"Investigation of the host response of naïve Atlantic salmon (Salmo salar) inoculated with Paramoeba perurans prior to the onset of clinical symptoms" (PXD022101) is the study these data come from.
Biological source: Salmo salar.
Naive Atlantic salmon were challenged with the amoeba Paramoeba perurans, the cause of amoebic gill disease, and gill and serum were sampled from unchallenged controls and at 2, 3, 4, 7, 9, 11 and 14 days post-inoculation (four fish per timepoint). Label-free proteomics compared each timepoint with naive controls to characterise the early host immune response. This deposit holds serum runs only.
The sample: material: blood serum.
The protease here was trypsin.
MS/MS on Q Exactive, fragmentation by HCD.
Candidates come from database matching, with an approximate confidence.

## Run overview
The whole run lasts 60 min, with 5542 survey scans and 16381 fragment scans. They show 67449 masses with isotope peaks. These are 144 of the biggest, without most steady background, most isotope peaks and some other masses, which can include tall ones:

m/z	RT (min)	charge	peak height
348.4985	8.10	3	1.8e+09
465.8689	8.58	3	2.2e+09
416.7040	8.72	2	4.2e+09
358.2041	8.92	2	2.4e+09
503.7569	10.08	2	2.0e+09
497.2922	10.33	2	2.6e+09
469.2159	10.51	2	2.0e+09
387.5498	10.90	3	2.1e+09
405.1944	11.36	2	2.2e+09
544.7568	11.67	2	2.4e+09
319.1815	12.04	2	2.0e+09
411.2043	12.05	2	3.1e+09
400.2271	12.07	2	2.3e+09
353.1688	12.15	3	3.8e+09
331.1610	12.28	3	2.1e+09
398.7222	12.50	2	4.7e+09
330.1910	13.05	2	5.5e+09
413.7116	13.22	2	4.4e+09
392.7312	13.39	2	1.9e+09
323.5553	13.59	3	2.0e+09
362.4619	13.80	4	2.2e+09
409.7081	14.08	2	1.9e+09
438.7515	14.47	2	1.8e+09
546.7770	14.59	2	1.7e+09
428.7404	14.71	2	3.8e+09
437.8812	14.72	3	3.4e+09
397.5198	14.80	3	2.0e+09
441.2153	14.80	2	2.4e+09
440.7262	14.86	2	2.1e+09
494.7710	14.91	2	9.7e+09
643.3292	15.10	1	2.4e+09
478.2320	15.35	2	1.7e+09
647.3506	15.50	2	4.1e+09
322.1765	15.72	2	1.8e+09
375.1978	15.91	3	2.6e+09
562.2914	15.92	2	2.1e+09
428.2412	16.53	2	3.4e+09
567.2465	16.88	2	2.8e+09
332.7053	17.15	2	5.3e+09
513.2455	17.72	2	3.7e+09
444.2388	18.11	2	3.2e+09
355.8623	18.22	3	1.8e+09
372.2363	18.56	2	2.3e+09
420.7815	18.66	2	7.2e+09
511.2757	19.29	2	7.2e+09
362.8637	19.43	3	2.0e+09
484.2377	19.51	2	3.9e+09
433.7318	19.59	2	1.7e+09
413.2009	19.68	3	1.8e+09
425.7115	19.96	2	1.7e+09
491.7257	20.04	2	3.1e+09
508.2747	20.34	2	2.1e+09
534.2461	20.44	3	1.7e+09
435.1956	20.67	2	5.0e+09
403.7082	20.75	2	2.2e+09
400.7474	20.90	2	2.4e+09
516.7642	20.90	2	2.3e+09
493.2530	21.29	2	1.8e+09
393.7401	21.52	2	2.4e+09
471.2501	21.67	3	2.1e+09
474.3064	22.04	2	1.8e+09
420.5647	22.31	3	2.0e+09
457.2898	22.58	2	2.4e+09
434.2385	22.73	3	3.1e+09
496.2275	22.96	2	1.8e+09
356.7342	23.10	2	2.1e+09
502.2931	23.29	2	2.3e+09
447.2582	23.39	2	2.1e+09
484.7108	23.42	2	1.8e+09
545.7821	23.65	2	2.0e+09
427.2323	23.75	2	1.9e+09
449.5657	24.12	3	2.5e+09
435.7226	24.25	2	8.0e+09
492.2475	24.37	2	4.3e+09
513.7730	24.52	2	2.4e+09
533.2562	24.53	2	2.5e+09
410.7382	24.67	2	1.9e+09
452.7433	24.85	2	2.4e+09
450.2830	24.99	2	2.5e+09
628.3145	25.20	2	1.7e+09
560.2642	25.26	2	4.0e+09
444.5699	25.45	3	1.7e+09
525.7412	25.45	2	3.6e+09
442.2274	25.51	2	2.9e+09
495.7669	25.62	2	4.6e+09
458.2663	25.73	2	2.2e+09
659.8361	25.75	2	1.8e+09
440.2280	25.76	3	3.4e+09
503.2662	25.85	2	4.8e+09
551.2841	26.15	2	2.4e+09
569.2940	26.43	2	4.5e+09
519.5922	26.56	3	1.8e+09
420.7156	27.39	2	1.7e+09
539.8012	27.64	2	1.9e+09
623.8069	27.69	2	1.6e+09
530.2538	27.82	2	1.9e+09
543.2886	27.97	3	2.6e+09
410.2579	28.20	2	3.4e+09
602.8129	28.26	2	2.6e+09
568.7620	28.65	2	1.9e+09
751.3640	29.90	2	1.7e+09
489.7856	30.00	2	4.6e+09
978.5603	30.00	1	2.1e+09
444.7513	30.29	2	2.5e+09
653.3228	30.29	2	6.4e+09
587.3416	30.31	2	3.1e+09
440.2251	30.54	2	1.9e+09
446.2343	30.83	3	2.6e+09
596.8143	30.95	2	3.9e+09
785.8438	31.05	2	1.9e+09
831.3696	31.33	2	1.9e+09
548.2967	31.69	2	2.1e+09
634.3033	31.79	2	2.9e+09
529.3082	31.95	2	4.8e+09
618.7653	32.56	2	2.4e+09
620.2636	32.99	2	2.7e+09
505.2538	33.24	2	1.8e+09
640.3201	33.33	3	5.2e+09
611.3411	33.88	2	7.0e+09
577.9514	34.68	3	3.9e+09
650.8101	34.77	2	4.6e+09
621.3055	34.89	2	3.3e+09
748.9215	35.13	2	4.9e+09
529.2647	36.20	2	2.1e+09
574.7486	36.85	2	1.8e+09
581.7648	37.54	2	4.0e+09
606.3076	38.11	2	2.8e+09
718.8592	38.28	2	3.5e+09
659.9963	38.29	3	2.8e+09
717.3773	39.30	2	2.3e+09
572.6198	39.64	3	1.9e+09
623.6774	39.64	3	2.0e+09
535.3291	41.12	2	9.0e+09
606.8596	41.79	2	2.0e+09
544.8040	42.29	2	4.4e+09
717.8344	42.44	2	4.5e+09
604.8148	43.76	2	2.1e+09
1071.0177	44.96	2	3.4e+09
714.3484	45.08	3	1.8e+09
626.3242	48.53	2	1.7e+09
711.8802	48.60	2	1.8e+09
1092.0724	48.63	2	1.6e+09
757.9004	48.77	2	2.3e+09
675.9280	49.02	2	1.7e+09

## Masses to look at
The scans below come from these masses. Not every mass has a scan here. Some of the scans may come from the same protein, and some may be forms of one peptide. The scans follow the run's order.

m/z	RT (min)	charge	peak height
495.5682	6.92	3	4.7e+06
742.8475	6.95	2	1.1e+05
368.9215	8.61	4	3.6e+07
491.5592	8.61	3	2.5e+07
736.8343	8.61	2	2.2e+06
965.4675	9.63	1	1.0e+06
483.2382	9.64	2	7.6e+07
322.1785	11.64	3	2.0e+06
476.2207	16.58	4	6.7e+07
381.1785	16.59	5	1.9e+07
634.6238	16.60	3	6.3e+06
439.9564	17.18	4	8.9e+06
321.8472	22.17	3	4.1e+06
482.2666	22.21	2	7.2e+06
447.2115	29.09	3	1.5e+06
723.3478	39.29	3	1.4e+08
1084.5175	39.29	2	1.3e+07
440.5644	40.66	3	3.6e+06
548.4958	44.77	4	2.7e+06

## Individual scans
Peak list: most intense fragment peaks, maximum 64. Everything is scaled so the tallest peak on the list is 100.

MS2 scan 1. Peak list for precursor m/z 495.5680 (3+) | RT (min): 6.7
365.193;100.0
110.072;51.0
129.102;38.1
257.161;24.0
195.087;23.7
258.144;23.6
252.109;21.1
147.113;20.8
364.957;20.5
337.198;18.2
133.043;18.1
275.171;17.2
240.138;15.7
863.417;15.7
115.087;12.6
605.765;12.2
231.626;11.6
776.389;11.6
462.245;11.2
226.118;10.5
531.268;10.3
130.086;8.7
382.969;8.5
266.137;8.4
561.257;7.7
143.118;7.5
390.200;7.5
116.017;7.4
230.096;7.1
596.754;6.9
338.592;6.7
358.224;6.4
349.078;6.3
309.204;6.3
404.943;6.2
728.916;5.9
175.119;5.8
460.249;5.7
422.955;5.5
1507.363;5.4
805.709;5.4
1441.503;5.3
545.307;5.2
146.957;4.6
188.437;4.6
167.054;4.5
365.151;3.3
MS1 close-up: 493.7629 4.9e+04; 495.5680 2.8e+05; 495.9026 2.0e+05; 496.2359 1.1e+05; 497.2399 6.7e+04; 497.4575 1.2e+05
Top hit: HGGLPC[Carbamidomethyl]SGSNKDQK [99%]
From: Properdin-like (LOC106572045, A0A1S3MDI6)
Ion assignments:
b4 365.193
H immonium 110.072
y1-18 129.102
y2-18 257.161
b2 195.087
y2-17 258.144
b3 252.109
y1 147.113
a4 337.198
C(cam) immonium 133.043
y2 275.171
y8 863.417
b12^2 605.765
b5^2 231.626
y7 776.389
b5 462.245
y1-17 130.086
y3 390.200

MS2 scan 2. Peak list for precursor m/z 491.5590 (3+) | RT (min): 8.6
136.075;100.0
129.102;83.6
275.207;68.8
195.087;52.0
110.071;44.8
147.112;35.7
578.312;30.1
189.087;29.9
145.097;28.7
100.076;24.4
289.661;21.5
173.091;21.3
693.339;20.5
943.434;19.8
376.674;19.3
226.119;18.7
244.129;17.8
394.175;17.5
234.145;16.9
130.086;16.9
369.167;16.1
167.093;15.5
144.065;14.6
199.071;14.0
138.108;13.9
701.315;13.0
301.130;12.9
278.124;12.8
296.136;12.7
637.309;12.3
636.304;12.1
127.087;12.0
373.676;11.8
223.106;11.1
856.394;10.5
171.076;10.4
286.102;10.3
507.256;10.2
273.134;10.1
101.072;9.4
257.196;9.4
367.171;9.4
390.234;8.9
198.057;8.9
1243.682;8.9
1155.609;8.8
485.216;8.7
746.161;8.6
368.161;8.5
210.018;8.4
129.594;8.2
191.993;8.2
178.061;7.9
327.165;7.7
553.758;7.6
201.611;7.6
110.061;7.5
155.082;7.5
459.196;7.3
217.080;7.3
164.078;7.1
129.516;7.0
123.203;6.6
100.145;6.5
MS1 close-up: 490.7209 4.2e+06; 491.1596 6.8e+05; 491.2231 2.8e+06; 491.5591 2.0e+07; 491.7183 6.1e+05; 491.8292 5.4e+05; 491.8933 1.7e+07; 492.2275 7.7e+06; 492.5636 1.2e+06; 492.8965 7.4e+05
Top hit: ATGHYSYDSTDKK [99%]
From: Ependymin-2 (epd2, P28772)
Ion assignments:
Y immonium 136.075
y1-18 129.102
y2 275.207
int(GH) 195.087
H immonium 110.071
y1 147.112
y5 578.312
int(ST) 189.087
a2 145.097
y5^2 289.661
b2 173.091
y6 693.339
y8 943.434
int(DK) 244.129
y1-17 130.086
int(GH-28) 167.093
int(TD-18) 199.071
y2^2 138.108
y12^2 701.315
int(HY) 301.130
int(TGH-18) 278.124
int(TGH) 296.136
y7 856.394
int(ST-18) 171.076
int(HY-28) 273.134
y2-18 257.196
b4 367.171
y3 390.234
y2-17^2 129.594
b2-18 155.082
int(TGHY) 459.196
int(TD) 217.080

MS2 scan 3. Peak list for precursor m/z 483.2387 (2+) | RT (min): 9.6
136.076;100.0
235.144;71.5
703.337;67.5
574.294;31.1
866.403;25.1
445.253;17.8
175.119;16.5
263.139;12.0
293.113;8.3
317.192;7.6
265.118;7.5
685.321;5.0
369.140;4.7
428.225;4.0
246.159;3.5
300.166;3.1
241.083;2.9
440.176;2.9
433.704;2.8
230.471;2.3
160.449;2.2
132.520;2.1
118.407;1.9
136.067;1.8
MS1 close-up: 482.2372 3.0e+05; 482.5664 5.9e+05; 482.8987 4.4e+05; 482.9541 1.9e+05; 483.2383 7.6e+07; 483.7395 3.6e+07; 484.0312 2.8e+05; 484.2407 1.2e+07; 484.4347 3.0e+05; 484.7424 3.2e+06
Top hit: VYEEQAAR [99%]
From: Biotinidase (LOC106570600, A0A1S3M651)
Ion assignments:
Y immonium 136.076
a2 235.144
y6 703.337
y5 574.294
y7 866.403
y4 445.253
y1 175.119
b2 263.139
int(YE) 293.113
y3 317.192
int(YE-28) 265.118
y6-18 685.321
y4-17 428.225
y2 246.159
y3-17 300.166
y7^2 433.704

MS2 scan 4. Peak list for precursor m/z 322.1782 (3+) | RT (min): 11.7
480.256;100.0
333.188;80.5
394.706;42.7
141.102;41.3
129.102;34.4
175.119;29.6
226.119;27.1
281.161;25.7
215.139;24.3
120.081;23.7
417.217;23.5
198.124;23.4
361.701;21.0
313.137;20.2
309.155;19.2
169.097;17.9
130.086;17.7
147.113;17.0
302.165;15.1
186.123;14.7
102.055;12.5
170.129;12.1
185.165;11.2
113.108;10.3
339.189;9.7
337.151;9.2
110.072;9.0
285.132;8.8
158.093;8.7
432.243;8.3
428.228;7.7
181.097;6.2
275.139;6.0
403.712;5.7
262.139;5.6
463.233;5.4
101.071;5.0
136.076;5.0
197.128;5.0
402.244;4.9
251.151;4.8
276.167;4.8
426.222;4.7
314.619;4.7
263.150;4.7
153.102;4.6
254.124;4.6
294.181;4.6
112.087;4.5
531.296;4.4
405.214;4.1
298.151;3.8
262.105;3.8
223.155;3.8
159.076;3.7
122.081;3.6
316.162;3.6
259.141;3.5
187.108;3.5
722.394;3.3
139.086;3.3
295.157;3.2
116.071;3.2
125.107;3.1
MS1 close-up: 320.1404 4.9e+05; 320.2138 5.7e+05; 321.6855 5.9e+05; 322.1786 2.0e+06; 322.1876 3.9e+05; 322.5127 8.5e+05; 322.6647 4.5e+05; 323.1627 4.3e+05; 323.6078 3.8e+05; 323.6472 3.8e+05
Top hit: LEGK[Carbamidomethyl]FGTR [75%]
From: Biotinidase (LOC106570600, A0A1S3M651), if the peptide is right
Ion assignments:
y4 480.256
y3 333.188
y1 175.119
a2 215.139
F immonium 120.081
y7-18^2 417.217
y6^2 361.701
E immonium 102.055
y1-17 158.093
y4-17 463.233
y2 276.167
y7^2 426.222
R-17 immonium 112.087
y3-17 316.162
y2-17 259.141
y6 722.394

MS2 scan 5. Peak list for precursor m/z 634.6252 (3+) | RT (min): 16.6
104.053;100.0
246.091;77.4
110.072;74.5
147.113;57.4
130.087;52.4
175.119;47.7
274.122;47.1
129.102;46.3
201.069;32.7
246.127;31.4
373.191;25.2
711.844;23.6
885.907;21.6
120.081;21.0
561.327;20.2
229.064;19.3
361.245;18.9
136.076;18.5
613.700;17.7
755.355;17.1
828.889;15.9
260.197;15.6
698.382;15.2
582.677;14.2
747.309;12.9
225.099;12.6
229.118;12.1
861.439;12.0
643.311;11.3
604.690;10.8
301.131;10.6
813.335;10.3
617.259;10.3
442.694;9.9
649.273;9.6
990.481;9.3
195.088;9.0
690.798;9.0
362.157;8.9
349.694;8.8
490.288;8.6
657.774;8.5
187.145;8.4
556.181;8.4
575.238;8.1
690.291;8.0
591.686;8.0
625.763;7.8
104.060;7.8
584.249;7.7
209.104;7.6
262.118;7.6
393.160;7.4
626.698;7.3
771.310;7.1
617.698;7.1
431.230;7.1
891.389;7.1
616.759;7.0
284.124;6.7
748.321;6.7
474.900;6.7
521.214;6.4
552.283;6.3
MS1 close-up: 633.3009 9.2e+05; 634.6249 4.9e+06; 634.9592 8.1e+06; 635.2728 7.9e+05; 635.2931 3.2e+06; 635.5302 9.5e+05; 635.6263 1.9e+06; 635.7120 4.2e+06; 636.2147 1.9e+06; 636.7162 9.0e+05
Top hit: MNFSHGTHEYHAETIK [99%]
From: Pyruvate kinase (pk, B5DGU1)
Ion assignments:
M immonium 104.053
b2 246.091
H immonium 110.072
y1 147.113
y1-17 130.087
y1-18 129.102
y12^2 711.844
y15^2 885.907
F immonium 120.081
y5 561.327
b2-17 229.064
y3 361.245
Y immonium 136.076
y13^2 755.355
y14^2 828.889
y2 260.197
y6 698.382
int(SH) 225.099
y7 861.439
y11^2 643.311
int(YH) 301.131
b14-17^2 813.335
b5 617.259
y8 990.481
int(HG) 195.088
y6^2 349.694
y4 490.288
int(HA) 209.104
int(NF) 262.118
b3 393.160
b13^2 771.310
y7^2 431.230
b9^2 521.214

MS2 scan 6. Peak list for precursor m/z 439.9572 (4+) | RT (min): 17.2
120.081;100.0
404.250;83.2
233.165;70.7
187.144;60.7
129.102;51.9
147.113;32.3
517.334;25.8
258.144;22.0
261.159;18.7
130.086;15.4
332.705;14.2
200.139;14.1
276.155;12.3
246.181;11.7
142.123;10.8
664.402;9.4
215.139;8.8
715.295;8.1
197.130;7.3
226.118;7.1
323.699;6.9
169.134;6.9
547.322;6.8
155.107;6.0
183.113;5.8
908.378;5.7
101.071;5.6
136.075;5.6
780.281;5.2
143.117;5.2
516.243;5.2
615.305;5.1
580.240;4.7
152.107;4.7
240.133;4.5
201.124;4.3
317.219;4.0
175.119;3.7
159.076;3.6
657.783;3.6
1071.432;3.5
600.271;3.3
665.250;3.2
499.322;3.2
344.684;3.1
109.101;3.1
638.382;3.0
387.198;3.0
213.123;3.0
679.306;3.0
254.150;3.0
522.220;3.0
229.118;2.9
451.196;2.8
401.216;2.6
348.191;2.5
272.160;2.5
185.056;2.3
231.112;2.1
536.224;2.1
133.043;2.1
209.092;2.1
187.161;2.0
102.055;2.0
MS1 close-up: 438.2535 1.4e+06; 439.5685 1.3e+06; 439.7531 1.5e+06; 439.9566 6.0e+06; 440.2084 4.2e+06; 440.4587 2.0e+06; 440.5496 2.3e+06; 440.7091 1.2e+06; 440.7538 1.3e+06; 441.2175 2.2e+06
Top hit: LTLDDKYKDNC[Carbamidomethyl]DEK [99%]
From: Pyruvate kinase (pk, B5DGU1)
Ion assignments:
a2 187.144
y1-18 129.102
y1 147.113
y2-18 258.144
y1-17 130.086
y2 276.155
b2 215.139
y11^2 715.295
b2-18 197.130
y7 908.378
Y immonium 136.075
y6 780.281
y10^2 657.783
y8 1071.432
y9^2 600.271
y5 665.250
int(DDKY) 522.220
y8^2 536.224
C(cam) immonium 133.043
E immonium 102.055

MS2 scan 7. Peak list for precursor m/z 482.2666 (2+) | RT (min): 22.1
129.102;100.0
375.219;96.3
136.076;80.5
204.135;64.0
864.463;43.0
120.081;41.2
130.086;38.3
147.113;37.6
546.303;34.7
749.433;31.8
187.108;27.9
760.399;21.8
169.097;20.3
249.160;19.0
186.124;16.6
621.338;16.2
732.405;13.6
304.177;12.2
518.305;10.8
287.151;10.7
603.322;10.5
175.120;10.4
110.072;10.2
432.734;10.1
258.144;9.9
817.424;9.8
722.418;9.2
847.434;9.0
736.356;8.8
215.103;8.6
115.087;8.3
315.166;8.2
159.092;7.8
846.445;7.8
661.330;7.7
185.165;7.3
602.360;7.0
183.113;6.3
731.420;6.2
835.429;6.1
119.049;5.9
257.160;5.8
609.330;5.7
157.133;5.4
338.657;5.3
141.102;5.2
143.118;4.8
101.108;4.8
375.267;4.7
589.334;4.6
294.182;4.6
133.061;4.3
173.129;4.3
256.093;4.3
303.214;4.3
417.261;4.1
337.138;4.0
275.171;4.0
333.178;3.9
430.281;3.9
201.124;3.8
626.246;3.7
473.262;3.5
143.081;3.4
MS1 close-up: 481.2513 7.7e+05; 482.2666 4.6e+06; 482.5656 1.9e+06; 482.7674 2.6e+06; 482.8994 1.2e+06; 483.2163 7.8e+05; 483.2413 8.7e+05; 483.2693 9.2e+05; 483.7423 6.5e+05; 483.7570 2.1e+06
Top hit: VDFRLEGK [99%]
From: a variant or close relative of Biotinidase (LOC106570600, A0A1S3M651)
Ion assignments:
y1-18 129.102
y6^2 375.219
y2 204.135
y7 864.463
F immonium 120.081
y1-17 130.086
y1 147.113
int(FRLE) 546.303
y6 749.433
a2 187.108
b6 760.399
y2-18 186.124
y6-17 732.405
int(FR) 304.177
y7^2 432.734
b7 817.424
y7-17 847.434
b2 215.103
y3-18 315.166
y7-18 846.445
y5 602.360
y6-18 731.420
K immonium 101.108
int(FRL) 417.261
y3 333.178
precursor-18^2 473.262

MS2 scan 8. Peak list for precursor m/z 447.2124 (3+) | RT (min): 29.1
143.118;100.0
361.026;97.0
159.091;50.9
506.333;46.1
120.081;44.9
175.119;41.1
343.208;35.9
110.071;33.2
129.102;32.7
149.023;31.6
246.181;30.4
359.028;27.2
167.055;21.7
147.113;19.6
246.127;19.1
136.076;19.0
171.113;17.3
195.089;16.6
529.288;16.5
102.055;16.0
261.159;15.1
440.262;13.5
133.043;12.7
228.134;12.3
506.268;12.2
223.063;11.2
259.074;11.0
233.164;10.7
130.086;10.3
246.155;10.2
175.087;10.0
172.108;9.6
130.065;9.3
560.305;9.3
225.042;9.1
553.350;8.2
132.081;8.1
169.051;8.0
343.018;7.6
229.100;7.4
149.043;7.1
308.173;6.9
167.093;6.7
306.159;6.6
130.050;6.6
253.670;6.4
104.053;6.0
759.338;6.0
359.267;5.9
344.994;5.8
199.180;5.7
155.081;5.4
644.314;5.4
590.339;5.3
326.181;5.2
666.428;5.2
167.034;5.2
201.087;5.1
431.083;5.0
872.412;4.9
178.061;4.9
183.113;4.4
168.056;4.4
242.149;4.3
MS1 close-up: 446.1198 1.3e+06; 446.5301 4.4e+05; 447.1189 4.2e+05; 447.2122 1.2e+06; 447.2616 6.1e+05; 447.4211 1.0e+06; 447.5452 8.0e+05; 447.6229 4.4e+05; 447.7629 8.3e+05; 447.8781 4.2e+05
Top hit: C[Carbamidomethyl]LGHLDDWPAR [99%]
From: Glycogen debranching enzyme (LOC106599117, A0A1S3QZX8)
Ion assignments:
W immonium 159.091
y1 175.119
y3 343.208
H immonium 110.071
a2 246.127
y4 529.288
a1 133.043
y2 246.155
y3^2 172.108
int(LGH) 308.173
y6 759.338
y5 644.314
y3-17 326.181

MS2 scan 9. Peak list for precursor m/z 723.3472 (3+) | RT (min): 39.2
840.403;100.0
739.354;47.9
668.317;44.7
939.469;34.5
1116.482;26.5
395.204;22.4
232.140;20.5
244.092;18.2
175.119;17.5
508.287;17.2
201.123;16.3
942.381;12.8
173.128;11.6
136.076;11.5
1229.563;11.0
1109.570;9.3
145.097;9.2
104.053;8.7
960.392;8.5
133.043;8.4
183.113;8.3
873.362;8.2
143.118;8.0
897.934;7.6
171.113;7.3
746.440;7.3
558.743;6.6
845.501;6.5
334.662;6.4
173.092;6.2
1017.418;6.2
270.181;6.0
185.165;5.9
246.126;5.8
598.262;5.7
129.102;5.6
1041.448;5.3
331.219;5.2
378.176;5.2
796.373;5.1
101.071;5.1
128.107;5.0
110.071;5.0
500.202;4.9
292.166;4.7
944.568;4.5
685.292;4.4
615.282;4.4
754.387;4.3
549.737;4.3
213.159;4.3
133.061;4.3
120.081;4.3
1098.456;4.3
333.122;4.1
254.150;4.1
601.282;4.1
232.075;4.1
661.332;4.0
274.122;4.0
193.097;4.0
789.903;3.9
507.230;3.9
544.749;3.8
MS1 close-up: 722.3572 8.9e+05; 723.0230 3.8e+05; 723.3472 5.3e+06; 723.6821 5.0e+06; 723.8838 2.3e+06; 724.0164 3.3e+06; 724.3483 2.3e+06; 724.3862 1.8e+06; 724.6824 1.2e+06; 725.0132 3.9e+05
Top hit: VTMEHSGMSVGLVTAC[Carbamidomethyl]LYGR [99%]
From: a variant or close relative of Biotinidase (LOC106570600, A0A1S3M651)
Ion assignments:
y7 840.403
y6 739.354
y5 668.317
y8 939.469
b11 1116.482
y3 395.204
y2 232.140
y1 175.119
y4 508.287
b2 201.123
b9-18 942.381
a2 173.128
Y immonium 136.076
b12 1229.563
y10 1109.570
int(TA-28) 145.097
M immonium 104.053
b9 960.392
C(cam) immonium 133.043
b2-18 183.113
b8 873.362
int(GL-28) 143.118
int(GL) 171.113
b11^2 558.743
y5^2 334.662
int(TA) 173.092
int(VGL) 270.181
int(LV-28) 185.165
int(C[Carbamidomethyl]L-28) 246.126
b5 598.262
b10-18 1041.448
y3-17 378.176
H immonium 110.071
b6 685.292
b12^2 615.282
b11-18^2 549.737
int(LV) 213.159
int(TAC[Carbamidomethyl]) 333.122
int(AC[Carbamidomethyl]) 232.075
int(C[Carbamidomethyl]L) 274.122

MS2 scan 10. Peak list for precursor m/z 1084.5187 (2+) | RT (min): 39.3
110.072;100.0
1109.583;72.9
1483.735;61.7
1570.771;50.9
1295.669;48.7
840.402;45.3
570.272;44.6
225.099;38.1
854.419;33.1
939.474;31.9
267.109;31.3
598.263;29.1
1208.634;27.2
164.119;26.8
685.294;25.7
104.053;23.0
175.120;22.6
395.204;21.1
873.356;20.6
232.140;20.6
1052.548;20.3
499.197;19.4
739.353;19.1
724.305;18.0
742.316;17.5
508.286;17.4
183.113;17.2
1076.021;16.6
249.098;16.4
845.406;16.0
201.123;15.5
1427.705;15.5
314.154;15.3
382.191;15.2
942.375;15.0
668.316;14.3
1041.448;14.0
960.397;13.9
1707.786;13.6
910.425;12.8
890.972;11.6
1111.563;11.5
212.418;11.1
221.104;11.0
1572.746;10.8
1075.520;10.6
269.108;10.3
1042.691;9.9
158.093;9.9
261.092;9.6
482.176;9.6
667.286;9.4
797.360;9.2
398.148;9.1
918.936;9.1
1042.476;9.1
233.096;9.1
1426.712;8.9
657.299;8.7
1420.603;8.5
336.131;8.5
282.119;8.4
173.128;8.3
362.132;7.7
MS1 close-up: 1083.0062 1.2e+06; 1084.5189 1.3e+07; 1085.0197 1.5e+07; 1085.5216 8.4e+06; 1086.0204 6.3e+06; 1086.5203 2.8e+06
Same neutral mass as scan 9, in a different charge state and at about the same time. Recurring here: scan 9's y2, y3, y4, y5, y6, y7, y8 and y10.
Top hit: VTMEHSGMSVGLVTAC[Carbamidomethyl]LYGR [99%]
From: a variant or close relative of Biotinidase (LOC106570600, A0A1S3M651)
Ion assignments:
H immonium 110.072
y10 1109.583
y14 1483.735
y15 1570.771
y12 1295.669
y7 840.402
a5 570.272
int(HS) 225.099
y16^2 854.419
y8 939.474
int(EH) 267.109
b5 598.263
y11 1208.634
b6 685.294
M immonium 104.053
y1 175.120
y3 395.204
b8 873.356
y2 232.140
y9 1052.548
int(TMEH) 499.197
y6 739.353
b7-18 724.305
b7 742.316
y4 508.286
b2-18 183.113
precursor-18^2 M+1 1076.021
int(EH-18) 249.098
y16-18^2 845.406
b2 201.123
y13 M+1 1427.705
b3-18 314.154
b9-18 942.375
y5 668.316
b10-18 1041.448
b9 960.397
y17-17^2 910.425
precursor-18^2 1075.520
y1-17 158.093
int(ME) 261.092
b6-18 667.286
int(MEH) 398.148
y17^2 918.936
int(TM) 233.096
y13 1426.712
a6 657.299
int(HSG) 282.119
a2 173.128

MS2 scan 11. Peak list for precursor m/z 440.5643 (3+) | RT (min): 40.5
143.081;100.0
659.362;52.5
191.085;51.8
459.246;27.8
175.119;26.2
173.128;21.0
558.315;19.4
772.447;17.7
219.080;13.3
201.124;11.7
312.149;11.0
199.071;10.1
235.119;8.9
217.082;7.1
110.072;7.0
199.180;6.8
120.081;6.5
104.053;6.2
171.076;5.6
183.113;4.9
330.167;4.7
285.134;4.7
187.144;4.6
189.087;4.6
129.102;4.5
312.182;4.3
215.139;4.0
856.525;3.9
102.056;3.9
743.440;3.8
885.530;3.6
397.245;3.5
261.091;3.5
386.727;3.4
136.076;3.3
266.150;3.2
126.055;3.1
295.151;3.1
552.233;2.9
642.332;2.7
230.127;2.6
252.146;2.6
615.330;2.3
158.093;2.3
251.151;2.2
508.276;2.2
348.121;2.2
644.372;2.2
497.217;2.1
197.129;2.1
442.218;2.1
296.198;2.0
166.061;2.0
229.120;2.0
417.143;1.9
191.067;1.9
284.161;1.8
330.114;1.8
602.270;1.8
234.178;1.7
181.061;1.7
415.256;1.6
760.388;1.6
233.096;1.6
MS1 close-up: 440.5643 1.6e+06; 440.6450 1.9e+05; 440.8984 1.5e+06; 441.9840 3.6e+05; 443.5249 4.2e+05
Top hit: SMESLITVFHR [99%]
From: Protein S100 (LOC106606009, A0ABM3EUX7)
Ion assignments:
y5 659.362
a2 191.085
y3 459.246
y1 175.119
int(SL-28) 173.128
y4 558.315
y6 772.447
b2 219.080
int(SL) 201.124
int(ES-18) 199.071
int(ES) 217.082
H immonium 110.072
F immonium 120.081
M immonium 104.053
int(SL-18) 183.113
int(ESL) 330.167
int(FH) 285.134
int(IT-28) 187.144
int(ES-28) 189.087
int(IT) 215.139
E immonium 102.056
y7 885.530
int(ME) 261.091
y6^2 386.727
y2-17 295.151
y5-17 642.332
y3^2 230.127
y1-17 158.093
b3 348.121
int(IT-18) 197.129
y3-17 442.218
b4-18 417.143
b3-18 330.114
int(SLIT) 415.256
int(ME-28) 233.096

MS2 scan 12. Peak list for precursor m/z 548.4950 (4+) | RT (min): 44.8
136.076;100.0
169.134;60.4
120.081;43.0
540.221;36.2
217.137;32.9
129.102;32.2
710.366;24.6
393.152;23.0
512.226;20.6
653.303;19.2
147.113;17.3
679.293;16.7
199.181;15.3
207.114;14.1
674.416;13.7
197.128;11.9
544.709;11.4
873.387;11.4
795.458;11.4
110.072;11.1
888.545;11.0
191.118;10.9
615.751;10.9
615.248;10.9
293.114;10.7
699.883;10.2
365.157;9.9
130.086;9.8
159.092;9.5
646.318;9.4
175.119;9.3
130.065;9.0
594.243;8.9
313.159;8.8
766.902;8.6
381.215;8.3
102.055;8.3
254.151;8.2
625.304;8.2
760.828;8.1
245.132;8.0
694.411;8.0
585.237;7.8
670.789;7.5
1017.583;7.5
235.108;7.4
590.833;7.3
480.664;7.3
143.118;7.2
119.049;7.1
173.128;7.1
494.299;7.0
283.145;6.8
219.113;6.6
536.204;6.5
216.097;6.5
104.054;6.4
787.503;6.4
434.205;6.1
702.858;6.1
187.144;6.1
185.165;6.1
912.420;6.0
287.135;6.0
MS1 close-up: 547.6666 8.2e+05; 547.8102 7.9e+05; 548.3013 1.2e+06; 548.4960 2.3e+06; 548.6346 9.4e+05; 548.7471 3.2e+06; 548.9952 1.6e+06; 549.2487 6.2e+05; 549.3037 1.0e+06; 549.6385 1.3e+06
Top hit: EGSHFIYGIVSWGDQC[Carbamidomethyl]GLK with a calcium ion in place of two protons (+37.947 Da); the site is not settled [40%]
From: trypsin (habp2, A0A1S3N3C0), if the peptide is right
Ion assignments:
Y immonium 136.076
F immonium 120.081
b5-18 540.221
y1-18 129.102
b4-18 393.152
b6-18 653.303
y1 147.113
y12^2 679.293
y9^2 544.709
b8-18 873.387
H immonium 110.072
y1-17 130.086
W immonium 159.092
y10^2 594.243
a1 102.055
y13^2 760.828
y10-18^2 585.237
y12-17^2 670.789

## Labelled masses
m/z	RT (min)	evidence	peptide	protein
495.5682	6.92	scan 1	HGGLPC[Carbamidomethyl]SGSNKDQK	Properdin-like (A0A1S3MDI6)
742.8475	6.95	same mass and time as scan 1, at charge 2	HGGLPC[Carbamidomethyl]SGSNKDQK	Properdin-like (A0A1S3MDI6)
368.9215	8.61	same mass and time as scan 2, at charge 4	ATGHYSYDSTDKK	epd2
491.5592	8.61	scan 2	ATGHYSYDSTDKK	epd2
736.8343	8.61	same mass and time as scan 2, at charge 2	ATGHYSYDSTDKK	epd2
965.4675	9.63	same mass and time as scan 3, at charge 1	VYEEQAAR	Biotinidase (A0A1S3M651)
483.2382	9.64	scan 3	VYEEQAAR	Biotinidase (A0A1S3M651)
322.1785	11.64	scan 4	LEGK[Carbamidomethyl]FGTR (uncertain)	Biotinidase (A0A1S3M651), if the peptide is right
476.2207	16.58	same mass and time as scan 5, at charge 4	MNFSHGTHEYHAETIK	Pyruvate kinase (B5DGU1)
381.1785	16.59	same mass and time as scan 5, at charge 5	MNFSHGTHEYHAETIK	Pyruvate kinase (B5DGU1)
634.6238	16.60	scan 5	MNFSHGTHEYHAETIK	Pyruvate kinase (B5DGU1)
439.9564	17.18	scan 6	LTLDDKYKDNC[Carbamidomethyl]DEK	Pyruvate kinase (B5DGU1)
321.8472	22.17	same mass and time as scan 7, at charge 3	VDFRLEGK	a variant or close relative of Biotinidase (A0A1S3M651)
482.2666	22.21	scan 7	VDFRLEGK	a variant or close relative of Biotinidase (A0A1S3M651)
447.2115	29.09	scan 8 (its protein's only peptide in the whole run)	C[Carbamidomethyl]LGHLDDWPAR	Glycogen debranching enzyme (A0A1S3QZX8) (rests on one peptide)
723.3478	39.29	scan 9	VTMEHSGMSVGLVTAC[Carbamidomethyl]LYGR	a variant or close relative of Biotinidase (A0A1S3M651)
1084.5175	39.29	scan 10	VTMEHSGMSVGLVTAC[Carbamidomethyl]LYGR	a variant or close relative of Biotinidase (A0A1S3M651)
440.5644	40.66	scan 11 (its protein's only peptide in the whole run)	SMESLITVFHR	Protein S100 (A0ABM3EUX7) (rests on one peptide)
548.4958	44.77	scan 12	EGSHFIYGIVSWGDQC[Carbamidomethyl]GLK + a calcium ion in place of two protons (+37.947 Da) (site open) (only a guess)	habp2, if the peptide is right

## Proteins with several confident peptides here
- Scans 3, 7, 9 and 10: 3 peptides of Biotinidase (LOC106570600, A0A1S3M651) or of its close relatives. Scan 4 may belong here too.
- Scans 5 and 6: 2 peptides of Pyruvate kinase (pk, B5DGU1). These scans cover residues 73-88 and 141-154 of its 530 residues.